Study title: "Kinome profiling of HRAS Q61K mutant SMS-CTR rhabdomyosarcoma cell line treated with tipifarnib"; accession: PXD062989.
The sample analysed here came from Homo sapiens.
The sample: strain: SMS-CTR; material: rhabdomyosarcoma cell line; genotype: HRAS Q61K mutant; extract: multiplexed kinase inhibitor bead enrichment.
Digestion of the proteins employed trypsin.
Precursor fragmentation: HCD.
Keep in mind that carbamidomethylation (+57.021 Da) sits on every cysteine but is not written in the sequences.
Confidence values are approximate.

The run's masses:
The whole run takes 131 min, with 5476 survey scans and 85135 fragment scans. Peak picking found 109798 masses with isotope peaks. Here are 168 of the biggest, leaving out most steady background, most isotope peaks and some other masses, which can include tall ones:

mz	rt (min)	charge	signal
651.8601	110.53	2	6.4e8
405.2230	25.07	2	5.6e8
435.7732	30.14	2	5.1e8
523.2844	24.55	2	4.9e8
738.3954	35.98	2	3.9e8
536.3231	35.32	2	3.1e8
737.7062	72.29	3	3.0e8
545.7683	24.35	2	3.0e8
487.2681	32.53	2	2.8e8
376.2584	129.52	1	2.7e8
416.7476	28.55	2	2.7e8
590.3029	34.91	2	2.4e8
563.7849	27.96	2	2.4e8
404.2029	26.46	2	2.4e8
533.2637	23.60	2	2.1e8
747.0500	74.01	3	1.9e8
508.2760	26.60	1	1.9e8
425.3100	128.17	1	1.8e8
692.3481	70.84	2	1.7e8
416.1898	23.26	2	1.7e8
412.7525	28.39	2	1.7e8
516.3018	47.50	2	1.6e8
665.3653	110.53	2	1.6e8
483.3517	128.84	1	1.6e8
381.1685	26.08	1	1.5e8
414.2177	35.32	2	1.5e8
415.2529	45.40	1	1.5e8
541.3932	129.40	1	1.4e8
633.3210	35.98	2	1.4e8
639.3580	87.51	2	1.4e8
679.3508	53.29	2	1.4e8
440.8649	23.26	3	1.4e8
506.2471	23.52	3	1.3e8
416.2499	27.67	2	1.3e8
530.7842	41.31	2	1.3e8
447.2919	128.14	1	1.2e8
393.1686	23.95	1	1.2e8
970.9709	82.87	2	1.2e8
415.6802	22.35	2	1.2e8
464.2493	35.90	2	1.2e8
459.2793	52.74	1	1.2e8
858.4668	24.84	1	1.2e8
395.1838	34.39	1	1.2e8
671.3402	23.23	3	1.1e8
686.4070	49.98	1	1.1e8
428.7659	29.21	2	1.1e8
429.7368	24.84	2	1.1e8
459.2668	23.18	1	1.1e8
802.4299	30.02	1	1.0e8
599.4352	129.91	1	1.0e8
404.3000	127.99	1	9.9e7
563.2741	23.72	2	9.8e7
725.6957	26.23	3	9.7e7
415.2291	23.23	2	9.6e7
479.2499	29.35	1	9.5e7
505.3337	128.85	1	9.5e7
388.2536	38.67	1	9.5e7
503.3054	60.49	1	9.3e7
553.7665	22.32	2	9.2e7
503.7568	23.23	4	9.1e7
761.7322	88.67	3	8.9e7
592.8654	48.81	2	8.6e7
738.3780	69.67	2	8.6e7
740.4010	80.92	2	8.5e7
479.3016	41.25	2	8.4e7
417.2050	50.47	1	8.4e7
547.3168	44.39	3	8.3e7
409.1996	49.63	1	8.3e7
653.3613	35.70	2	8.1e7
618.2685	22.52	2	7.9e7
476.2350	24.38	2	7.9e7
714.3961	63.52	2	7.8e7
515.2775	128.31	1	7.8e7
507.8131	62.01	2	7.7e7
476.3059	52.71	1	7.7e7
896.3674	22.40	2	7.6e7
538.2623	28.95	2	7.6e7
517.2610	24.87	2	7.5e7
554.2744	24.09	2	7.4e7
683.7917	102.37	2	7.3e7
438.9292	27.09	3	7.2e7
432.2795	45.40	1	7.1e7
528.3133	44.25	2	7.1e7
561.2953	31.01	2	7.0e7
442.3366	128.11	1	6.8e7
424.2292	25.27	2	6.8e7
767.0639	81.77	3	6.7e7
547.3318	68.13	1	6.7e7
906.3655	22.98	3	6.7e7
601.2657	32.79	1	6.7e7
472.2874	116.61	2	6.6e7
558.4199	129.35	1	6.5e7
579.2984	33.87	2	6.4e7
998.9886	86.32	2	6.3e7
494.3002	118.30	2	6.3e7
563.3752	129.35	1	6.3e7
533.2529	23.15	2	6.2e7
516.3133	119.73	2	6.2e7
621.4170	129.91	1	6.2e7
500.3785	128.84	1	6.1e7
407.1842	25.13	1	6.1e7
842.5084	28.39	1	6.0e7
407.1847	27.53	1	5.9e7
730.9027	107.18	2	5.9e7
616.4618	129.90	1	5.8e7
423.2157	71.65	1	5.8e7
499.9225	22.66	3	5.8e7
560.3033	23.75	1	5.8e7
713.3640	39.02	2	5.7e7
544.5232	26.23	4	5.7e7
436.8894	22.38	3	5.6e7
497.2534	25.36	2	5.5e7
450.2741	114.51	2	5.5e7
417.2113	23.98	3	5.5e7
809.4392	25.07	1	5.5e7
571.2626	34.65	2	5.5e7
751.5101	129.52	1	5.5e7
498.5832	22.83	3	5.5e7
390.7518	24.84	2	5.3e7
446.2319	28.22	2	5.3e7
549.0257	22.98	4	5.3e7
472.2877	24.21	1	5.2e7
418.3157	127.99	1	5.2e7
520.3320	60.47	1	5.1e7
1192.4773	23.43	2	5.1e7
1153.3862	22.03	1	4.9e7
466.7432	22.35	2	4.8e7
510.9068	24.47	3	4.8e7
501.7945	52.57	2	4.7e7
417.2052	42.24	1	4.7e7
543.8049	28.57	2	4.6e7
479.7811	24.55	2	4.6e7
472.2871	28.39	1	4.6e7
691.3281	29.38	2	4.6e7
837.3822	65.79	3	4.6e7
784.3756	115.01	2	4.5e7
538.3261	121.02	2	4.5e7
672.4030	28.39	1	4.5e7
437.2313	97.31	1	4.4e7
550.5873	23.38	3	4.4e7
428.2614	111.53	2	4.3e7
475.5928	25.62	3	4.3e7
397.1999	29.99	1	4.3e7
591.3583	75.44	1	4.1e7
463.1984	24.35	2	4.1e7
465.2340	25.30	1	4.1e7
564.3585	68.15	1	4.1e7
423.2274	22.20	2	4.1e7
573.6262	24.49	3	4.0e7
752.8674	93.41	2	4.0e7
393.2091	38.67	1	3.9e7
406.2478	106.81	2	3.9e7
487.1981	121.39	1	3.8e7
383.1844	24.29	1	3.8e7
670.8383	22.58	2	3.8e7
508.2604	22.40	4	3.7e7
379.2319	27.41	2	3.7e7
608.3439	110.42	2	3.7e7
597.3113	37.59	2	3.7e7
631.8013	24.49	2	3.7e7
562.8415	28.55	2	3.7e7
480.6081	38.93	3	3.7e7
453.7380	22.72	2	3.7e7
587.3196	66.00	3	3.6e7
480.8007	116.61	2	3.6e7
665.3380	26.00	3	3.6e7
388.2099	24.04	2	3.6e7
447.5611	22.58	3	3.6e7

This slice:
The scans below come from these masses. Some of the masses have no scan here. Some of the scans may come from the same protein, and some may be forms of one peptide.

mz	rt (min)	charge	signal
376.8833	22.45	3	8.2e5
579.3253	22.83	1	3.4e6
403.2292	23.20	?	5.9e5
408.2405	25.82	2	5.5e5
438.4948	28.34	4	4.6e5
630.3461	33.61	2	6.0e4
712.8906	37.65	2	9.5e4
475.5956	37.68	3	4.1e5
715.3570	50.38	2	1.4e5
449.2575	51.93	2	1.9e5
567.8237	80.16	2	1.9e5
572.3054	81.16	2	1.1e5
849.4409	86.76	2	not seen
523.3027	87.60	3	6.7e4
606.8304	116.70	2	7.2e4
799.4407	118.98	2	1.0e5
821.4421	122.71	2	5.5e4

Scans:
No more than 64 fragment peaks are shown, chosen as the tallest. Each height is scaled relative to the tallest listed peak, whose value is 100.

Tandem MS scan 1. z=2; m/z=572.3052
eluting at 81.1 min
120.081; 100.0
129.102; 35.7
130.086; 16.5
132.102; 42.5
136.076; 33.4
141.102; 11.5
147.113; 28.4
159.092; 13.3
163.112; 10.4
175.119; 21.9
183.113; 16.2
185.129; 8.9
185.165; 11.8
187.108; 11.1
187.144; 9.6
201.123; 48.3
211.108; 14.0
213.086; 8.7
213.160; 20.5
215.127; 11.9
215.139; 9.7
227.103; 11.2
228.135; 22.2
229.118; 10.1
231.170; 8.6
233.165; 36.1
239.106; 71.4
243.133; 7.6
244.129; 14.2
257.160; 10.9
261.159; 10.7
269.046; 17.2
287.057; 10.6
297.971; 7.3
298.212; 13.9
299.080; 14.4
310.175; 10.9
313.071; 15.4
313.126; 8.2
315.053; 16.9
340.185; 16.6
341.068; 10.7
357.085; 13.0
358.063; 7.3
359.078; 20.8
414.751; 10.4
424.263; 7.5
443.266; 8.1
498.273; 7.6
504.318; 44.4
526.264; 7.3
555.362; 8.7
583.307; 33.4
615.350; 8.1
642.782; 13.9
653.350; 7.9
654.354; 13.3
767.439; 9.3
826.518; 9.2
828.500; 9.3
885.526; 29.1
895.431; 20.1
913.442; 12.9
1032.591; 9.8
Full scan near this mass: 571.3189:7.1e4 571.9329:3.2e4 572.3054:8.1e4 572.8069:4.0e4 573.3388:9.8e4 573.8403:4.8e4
Annotated peaks: y1 = 132.102 | b5 = 583.307 | y2-H2O = 213.160 | b8-H2O = 895.431 | b2 = 244.129 | imm(W) = 159.092 | b8 = 913.442 | b2-NH3 = 227.103 | y2 = 231.170
Sequence: KDPELWGSVL - medium
Protein: Clathrin heavy chain 1 (CLTC, Q00610), if the peptide is right

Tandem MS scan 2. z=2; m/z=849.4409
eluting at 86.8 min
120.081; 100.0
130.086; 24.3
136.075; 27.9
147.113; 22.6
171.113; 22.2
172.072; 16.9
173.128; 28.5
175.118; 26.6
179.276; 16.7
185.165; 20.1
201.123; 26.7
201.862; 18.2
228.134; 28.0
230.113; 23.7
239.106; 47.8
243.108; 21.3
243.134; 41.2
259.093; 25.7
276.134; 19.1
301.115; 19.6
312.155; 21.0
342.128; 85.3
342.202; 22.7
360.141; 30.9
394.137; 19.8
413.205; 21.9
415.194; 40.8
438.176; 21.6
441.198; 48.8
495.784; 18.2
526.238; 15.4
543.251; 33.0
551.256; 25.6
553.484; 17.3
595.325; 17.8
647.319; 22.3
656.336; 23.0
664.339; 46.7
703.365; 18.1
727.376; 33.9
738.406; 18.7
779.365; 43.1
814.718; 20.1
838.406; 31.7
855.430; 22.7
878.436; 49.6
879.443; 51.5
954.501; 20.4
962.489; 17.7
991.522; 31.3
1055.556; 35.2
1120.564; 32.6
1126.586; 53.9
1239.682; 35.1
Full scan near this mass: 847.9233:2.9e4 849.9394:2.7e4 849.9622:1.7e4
Annotated peaks: b3-H2O = 342.128 | y11 = 1126.586 | b4-H2O = 441.198 | y4 = 415.194 | y10 = 1055.556 | y12 = 1239.682 | y7 = 727.376 | y5 = 543.251 | y8-NH3 = 838.406 | b3 = 360.141 | b2 = 259.093 | y6 = 656.336 | y8 = 855.430 | y2 = 243.108 | y9 = 954.501
Sequence: EETVLATVQALQTASH - high
Protein: Dolichyl-diphosphooligosaccharide--protein glycosyltransferase subunit 2 (RPN2, P04844)

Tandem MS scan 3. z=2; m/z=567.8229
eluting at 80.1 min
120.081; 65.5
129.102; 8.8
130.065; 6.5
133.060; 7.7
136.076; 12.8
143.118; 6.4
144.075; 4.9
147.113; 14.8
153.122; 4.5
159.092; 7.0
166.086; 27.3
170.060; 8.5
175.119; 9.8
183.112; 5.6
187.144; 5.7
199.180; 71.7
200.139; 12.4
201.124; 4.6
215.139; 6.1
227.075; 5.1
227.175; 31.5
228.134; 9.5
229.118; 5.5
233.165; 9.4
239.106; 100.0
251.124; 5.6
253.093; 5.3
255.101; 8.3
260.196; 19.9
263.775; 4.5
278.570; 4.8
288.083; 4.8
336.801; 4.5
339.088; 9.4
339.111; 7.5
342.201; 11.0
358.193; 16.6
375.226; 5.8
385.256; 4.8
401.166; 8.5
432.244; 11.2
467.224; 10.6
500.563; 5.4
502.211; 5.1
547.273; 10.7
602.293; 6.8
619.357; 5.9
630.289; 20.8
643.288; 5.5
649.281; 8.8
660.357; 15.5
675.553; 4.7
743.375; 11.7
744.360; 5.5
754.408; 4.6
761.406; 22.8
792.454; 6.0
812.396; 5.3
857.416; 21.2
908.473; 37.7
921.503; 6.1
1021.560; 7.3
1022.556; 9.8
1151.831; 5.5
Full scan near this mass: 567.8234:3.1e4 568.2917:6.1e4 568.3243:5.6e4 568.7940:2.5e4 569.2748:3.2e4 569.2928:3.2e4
Annotated peaks: a2 = 199.180 | imm(F) = 120.081 | y8 = 908.473 | b2 = 227.175 | y7 = 761.406 | y2 = 260.196 | y3-NH3 = 358.193 | y6 = 660.357 | y1 = 147.113 | y4 = 432.244 | y5 = 547.273 | y1-H2O = 129.102 | int LDGD = 401.166 | y9 = 1021.560 | y3 = 375.226 | int DGD = 288.083
Sequence: ILFTLDGDIK - high
Protein: STE20-like serine/threonine-protein kinase (SLK, Q9H2G2)

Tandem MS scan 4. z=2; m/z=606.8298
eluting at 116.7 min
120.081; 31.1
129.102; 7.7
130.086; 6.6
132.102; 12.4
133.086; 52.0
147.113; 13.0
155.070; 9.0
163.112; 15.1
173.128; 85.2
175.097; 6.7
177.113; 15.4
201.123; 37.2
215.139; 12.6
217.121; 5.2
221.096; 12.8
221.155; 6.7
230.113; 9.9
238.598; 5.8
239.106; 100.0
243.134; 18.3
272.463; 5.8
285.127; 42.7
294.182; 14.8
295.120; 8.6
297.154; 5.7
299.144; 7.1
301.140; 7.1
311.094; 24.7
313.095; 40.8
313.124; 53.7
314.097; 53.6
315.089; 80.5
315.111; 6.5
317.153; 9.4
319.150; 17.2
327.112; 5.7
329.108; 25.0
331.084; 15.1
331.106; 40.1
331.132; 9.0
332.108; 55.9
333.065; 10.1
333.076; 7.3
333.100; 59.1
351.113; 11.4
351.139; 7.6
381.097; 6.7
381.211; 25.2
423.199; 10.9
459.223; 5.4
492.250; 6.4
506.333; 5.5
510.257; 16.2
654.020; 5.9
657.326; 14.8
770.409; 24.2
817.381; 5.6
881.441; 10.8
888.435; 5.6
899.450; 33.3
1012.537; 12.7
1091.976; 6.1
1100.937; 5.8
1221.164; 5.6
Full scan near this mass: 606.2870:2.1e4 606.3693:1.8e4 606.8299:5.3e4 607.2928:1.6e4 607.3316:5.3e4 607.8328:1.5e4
Annotated peaks: a2 = 173.128 | b2 = 201.123 | y7 = 899.450 | imm(F) = 120.081 | y3 = 381.211 | y6 = 770.409 | y4 = 510.257 | y5 = 657.326 | y2 = 294.182 | y1 = 147.113 | y8 = 1012.537 | y7-H2O = 881.441 | y1-H2O = 129.102 | y1-NH3 = 130.086 | y4-H2O = 492.250
Sequence: SLIELFESFK - high
Protein: Clathrin heavy chain 1 (CLTC, Q00610)

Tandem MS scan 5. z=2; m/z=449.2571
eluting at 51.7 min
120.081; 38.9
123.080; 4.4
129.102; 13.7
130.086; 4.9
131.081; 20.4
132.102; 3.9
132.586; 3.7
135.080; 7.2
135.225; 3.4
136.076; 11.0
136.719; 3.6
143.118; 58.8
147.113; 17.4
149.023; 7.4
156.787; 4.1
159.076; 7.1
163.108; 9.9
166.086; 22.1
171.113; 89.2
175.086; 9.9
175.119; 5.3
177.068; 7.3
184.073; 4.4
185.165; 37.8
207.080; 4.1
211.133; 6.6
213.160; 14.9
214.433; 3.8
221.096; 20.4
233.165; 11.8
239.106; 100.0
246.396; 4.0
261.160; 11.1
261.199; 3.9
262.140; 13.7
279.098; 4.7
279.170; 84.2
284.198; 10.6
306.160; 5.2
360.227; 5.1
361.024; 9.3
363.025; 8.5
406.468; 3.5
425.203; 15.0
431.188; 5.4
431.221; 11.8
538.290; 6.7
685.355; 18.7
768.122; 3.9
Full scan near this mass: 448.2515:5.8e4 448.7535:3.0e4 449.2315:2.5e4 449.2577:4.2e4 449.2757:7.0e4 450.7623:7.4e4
Annotated peaks: imm(F) = 120.081 | a2 = 185.165 | y5 = 685.355 | y1 = 147.113 | y3 = 425.203 | b2 = 213.160 | y1-H2O = 129.102 | y2 = 262.140 | imm(Y) = 136.076 | y4 = 538.290 | b3 = 360.227 | y1-NH3 = 130.086
Sequence: LVFLYDK - high
Protein: Clathrin heavy chain 1 (CLTC, Q00610) (or a close relative)

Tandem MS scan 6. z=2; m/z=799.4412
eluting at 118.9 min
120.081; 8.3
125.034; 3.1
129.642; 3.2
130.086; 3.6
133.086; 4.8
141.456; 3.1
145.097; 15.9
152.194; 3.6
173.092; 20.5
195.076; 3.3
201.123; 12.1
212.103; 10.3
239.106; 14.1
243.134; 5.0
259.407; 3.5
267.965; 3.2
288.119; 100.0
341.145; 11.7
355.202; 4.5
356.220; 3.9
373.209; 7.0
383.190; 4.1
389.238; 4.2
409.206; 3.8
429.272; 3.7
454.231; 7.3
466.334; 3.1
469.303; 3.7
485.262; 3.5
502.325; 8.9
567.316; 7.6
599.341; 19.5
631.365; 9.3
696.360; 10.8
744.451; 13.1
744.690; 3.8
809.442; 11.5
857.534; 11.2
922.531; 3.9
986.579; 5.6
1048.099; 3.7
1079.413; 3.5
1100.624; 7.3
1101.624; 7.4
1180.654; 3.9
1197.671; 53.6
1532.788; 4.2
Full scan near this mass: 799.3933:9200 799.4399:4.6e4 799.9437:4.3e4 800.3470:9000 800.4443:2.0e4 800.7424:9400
Annotated peaks: b3 = 288.119 | y10 = 1197.671 | b2 = 173.092 | y10++ = 599.341 | a2 = 145.097 | y6 = 744.451 | int PNE = 341.145 | y7 = 857.534 | int PNELIE = 696.360 | int PN = 212.103 | y5 = 631.365 | y4 = 502.325 | int PNELI = 567.316 | y9 isotope = 1101.624 | int LPNE = 454.231 | y9 = 1100.624 | y8 = 986.579 | int EL = 243.134 | y3 = 389.238 | b4-H2O = 383.190 | y10-NH3 = 1180.654 | int ELI = 356.220 | y7++ = 429.272 | int LIEL = 469.303 | y1-NH3 = 130.086 | int ELIE = 485.262
Sequence: TADLPNELIELLEK - high
Protein: Clathrin heavy chain 1 (CLTC, Q00610) (or a close relative)

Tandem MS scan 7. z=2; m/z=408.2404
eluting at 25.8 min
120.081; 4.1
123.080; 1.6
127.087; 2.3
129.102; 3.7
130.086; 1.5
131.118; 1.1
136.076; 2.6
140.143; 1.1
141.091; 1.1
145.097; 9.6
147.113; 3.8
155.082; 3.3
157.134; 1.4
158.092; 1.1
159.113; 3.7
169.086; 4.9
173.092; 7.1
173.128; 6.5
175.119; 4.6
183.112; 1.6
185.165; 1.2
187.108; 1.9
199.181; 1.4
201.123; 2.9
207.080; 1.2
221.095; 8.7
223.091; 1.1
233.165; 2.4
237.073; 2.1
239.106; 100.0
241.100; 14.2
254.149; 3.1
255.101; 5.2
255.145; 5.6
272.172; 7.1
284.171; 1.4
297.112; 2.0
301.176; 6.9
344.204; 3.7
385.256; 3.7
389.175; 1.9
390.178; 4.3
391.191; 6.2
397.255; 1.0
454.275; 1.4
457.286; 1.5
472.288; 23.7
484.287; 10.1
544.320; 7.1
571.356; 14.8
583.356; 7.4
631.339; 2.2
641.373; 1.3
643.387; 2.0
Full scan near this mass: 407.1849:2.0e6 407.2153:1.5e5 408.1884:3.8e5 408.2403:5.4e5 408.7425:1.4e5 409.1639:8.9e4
Annotated peaks: y4 = 472.288 | y5 = 571.356 | y2 = 272.172 | b5 = 544.320 | y2-NH3 = 255.145 | y1 = 175.119 | b3 = 344.204 | b4 = 457.286 | y4-H2O = 454.275 | b6 = 641.373 | y1-NH3 = 158.092
Sequence: LMVLSPR - fairly high
Protein: Clathrin heavy chain 1 (CLTC, Q00610)

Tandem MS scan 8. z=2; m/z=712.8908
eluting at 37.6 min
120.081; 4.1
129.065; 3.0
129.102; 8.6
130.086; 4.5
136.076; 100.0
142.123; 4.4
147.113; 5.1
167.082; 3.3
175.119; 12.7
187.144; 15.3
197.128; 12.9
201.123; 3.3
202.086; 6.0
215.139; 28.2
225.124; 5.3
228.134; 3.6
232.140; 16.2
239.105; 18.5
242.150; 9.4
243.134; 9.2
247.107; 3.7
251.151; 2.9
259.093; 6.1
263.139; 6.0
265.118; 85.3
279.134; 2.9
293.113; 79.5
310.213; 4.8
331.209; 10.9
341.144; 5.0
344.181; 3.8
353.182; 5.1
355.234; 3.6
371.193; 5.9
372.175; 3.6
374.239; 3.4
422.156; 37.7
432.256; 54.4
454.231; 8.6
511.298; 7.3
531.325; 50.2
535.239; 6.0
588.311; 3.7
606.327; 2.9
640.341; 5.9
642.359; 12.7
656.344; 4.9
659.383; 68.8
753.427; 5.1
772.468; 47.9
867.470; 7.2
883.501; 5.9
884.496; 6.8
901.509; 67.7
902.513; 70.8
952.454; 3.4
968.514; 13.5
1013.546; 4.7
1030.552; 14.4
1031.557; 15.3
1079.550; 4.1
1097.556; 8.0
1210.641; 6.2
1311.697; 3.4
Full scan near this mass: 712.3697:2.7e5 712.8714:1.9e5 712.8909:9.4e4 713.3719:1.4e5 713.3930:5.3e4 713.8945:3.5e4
Annotated peaks: b2 = 215.139 | a2 = 187.144 | y8 = 968.514 | b2-H2O = 197.128 | y1-H2O = 129.102 | y9 = 1097.556 | y4 = 511.298 | y7 = 867.470 | y10 = 1210.641 | y5 = 640.341 | y1 = 147.113 | y6 = 753.427 | y11++ = 656.344 | b3-H2O = 310.213 | y1-NH3 = 130.086 | y9-H2O = 1079.550 | y3 = 374.239 | y11 = 1311.697
Sequence: ITLETNIEHNLK - fairly high
Protein: STE20-like serine/threonine-protein kinase (SLK, Q9H2G2)

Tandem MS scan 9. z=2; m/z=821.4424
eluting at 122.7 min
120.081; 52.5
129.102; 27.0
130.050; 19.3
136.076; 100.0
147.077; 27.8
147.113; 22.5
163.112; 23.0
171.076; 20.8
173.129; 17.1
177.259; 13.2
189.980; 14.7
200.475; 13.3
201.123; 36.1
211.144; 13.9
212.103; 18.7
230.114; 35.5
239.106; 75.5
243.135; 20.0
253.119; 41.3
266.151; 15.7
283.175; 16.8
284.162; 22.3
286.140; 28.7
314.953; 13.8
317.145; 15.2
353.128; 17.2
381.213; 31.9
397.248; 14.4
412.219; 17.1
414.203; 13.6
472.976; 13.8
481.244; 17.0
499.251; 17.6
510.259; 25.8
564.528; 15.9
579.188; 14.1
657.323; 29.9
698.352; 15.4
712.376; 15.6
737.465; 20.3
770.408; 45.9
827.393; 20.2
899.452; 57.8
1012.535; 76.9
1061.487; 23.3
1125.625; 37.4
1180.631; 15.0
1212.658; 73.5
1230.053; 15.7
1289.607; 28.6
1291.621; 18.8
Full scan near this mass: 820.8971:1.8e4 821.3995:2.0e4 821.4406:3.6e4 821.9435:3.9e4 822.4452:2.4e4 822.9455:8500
Against scan 4, the neutral mass is about 429.23 Da heavier. The peaks in common include scan 4's y1, y3, y4, y5, y6, y7 and y8.
Annotated peaks: y8 = 1012.535 | y10 = 1212.658 | y7 = 899.452 | imm(F) = 120.081 | y6 = 770.408 | y9 = 1125.625 | b2 = 201.123 | int TQ = 230.114 | y3 = 381.213 | y5 = 657.323 | y1-H2O = 129.102 | y4 = 510.259 | y1 = 147.113 | b3-H2O = 284.162 | int IE = 243.135 | int TQ-H2O = 212.103 | b5-H2O = 499.251 | b4-H2O = 412.219 | a2 = 173.129 | y12-H2O++ = 712.376 | int STQ = 317.145
Sequence: LSTQSLIELFESFK - high
Protein: Clathrin heavy chain 1 (CLTC, Q00610)

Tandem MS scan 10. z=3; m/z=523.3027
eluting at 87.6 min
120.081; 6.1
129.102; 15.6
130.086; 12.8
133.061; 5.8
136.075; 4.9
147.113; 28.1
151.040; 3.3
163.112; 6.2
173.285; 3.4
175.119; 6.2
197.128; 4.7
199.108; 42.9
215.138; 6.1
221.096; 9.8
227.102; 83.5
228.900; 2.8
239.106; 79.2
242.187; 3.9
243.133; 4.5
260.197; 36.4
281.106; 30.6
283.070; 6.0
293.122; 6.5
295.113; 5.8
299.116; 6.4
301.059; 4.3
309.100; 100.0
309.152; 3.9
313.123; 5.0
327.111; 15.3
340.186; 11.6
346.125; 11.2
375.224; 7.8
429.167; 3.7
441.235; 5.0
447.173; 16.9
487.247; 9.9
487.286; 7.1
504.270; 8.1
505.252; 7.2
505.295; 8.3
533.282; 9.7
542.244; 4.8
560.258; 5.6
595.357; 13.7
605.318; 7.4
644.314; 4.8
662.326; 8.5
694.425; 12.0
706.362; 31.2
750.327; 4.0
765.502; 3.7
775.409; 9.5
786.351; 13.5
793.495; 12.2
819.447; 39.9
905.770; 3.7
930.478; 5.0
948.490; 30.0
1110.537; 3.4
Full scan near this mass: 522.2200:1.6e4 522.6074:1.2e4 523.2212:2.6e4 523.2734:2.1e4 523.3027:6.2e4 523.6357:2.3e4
Annotated peaks: b5 = 595.357 | b7 = 793.495 | b6 = 694.425 | y4 = 533.282 | y6 = 775.409 | y5 = 662.326 | y1 = 175.119 | y5-H2O = 644.314 | a7 = 765.502
Sequence: LLRPDVVLETAWR - fairly high
Protein: Clathrin heavy chain 1 (CLTC, Q00610)

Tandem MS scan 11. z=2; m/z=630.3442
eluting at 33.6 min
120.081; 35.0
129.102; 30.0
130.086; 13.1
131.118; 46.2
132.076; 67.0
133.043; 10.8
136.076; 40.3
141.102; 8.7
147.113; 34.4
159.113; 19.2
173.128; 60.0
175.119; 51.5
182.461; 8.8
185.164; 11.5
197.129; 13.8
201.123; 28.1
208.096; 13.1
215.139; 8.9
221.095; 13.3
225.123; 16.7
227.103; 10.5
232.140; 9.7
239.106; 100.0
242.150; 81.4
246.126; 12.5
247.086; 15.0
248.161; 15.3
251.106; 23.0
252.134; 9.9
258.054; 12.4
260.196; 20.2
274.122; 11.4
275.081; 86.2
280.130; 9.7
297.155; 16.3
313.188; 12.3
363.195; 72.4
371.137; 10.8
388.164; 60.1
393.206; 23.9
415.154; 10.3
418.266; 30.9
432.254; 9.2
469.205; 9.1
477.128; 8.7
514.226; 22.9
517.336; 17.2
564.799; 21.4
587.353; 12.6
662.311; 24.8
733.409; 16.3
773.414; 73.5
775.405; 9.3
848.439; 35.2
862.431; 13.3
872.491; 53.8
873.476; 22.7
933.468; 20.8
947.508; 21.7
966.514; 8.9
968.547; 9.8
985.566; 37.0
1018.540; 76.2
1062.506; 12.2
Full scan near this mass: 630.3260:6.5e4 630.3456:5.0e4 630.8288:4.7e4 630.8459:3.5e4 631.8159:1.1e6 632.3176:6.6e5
Annotated peaks: b2 = 242.150 | y10 = 1018.540 | y8 = 848.439 | y1 = 147.113 | y4 = 418.266 | y1-H2O = 129.102 | y9 = 947.508 | y11-H2O++ = 564.799 | y5 = 517.336 | b2-NH3 = 225.123 | y7 = 733.409 | y2 = 248.161 | y1-NH3 = 130.086 | b3 = 313.188
Sequence: IQAVDSEVGLTK - high
Protein: STE20-like serine/threonine-protein kinase (SLK, Q9H2G2)

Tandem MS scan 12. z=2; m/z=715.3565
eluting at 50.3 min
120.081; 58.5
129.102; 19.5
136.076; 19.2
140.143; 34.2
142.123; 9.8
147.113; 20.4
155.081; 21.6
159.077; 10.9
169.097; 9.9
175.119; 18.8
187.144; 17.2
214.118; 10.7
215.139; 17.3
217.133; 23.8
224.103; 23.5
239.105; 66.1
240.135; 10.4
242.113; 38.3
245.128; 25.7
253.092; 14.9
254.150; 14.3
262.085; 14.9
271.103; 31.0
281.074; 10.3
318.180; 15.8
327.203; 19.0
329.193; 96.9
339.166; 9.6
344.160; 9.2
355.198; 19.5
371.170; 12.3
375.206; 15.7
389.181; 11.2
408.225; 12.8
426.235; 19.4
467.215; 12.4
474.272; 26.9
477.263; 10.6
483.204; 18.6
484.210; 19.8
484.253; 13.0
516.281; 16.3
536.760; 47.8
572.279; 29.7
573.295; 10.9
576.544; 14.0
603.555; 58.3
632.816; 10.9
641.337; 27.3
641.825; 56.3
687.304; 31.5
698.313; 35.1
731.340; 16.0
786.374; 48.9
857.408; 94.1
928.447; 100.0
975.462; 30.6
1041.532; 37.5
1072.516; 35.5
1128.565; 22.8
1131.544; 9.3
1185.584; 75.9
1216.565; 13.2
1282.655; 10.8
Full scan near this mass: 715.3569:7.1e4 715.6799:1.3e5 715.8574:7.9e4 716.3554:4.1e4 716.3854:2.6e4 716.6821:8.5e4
Annotated peaks: y9 = 928.447 | y3 = 329.193 | y8 = 857.408 | y12 = 1185.584 | imm(F) = 120.081 | y13++ = 641.825 | y7 = 786.374 | int PGS = 242.113 | y10 = 1041.532 | y6 = 687.304 | y5 = 572.279 | b2 = 245.128 | a2 = 217.133 | int PGS-H2O = 224.103 | y11 = 1128.565 | int PG = 155.081 | int PGSL = 355.198 | int PGSLA = 426.235 | y1 = 175.119 | b5-H2O = 484.253 | b4-H2O = 371.170 | b4 = 389.181 | y13-H2O++ = 632.816
Sequence: FPGSLAAVDQDGPR - high
Protein: Uridine diphosphate glucose pyrophosphatase NUDT14 (NUDT14, O95848)

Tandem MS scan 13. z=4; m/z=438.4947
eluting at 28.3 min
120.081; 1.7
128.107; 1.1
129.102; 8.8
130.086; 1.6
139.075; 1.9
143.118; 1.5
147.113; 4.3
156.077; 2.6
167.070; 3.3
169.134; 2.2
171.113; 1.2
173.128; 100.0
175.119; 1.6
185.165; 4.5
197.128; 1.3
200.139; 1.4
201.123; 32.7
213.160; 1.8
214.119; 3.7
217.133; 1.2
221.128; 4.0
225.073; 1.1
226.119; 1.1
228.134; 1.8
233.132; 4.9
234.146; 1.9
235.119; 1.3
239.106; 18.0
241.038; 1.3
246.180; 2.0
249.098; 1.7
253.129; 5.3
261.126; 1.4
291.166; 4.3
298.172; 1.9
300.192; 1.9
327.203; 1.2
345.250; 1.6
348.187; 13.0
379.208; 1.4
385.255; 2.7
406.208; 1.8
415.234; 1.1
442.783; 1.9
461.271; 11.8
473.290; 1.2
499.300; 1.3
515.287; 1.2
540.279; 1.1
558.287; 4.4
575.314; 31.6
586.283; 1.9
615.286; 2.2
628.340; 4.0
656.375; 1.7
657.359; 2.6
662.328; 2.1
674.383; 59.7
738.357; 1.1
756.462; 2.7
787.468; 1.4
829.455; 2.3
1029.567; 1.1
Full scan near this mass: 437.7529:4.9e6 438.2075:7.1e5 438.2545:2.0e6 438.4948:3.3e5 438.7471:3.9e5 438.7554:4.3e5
Annotated peaks: y3 = 385.255 | y7 = 829.455 | imm(F) = 120.081 | y1 = 175.119 | b3 = 379.208 | y9++ = 515.287 | y9 = 1029.567 | y7++ = 415.234
Sequence: LQHPFVTVDSNKPIR - low
Protein: STE20-like serine/threonine-protein kinase (SLK, Q9H2G2), if the peptide is right

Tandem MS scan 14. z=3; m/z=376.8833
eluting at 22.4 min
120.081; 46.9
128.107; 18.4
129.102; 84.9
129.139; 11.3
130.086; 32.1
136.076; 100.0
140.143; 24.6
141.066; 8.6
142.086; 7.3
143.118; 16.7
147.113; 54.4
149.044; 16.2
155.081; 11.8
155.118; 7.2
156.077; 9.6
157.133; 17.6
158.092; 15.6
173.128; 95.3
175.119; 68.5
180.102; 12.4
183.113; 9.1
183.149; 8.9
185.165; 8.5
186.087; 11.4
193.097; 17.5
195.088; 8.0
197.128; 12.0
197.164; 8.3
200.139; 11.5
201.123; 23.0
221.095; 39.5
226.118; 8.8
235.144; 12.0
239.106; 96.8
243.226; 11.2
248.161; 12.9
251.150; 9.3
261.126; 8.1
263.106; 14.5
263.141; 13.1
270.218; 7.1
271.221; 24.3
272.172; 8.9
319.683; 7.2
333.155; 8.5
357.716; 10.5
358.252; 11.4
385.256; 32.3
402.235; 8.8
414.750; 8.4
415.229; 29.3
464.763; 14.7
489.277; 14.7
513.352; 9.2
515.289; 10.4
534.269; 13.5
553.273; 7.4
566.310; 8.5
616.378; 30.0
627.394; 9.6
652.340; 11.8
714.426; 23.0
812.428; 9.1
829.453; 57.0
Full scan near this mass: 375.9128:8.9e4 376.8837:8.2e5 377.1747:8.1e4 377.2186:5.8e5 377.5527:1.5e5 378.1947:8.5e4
Annotated peaks: a2 = 173.128 | y1 = 175.119 | y7 = 829.453 | y3 = 385.256 | y7++ = 415.229 | y6 = 714.426 | b2 = 201.123 | y1-NH3 = 158.092 | y8++ = 464.763 | y6++ = 357.716 | y9++ = 515.289 | y5 = 627.394 | y4 = 513.352 | y7-NH3 = 812.428 | b2-H2O = 183.113
Sequence: VTVDSNKPIR - high
Protein: STE20-like serine/threonine-protein kinase (SLK, Q9H2G2)

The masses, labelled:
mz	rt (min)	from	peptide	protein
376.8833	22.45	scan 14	VTVDSNKPIR	SLK
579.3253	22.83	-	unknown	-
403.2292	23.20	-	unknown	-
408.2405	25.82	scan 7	LMVLSPR	CLTC
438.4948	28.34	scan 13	LQHPFVTVDSNKPIR (only a guess)	SLK, if the peptide is right
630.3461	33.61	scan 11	IQAVDSEVGLTK	SLK
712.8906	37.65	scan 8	ITLETNIEHNLK	SLK
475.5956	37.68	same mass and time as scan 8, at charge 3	ITLETNIEHNLK	SLK
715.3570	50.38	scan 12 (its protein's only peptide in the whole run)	FPGSLAAVDQDGPR	NUDT14 (rests on one peptide)
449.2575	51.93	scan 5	LVFLYDK	CLTC (or a close relative)
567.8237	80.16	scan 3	ILFTLDGDIK	SLK
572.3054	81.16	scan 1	KDPELWGSVL (uncertain)	CLTC, if the peptide is right
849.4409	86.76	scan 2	EETVLATVQALQTASH	RPN2
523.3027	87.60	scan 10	LLRPDVVLETAWR	CLTC
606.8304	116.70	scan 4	SLIELFESFK	CLTC
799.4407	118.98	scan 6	TADLPNELIELLEK	CLTC (or a close relative)
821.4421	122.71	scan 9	LSTQSLIELFESFK	CLTC

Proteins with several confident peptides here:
- Scans 3, 8, 11 and 14: 4 peptides of STE20-like serine/threonine-protein kinase (SLK, Q9H2G2). These scans cover residues 161-170, 292-301, 457-468 and 513-524 of its 1235 residues. Scan 13 may belong here too.
- Scans 4, 5, 6, 7, 9 and 10: 6 peptides of Clathrin heavy chain 1 (CLTC, Q00610). These scans cover residues 693-706, 997-1010, 1361-1367, 1423-1429 and 1576-1588 of its 1675 residues. 2 of the peptides could also come from a close relative. Scan 1 may belong here too.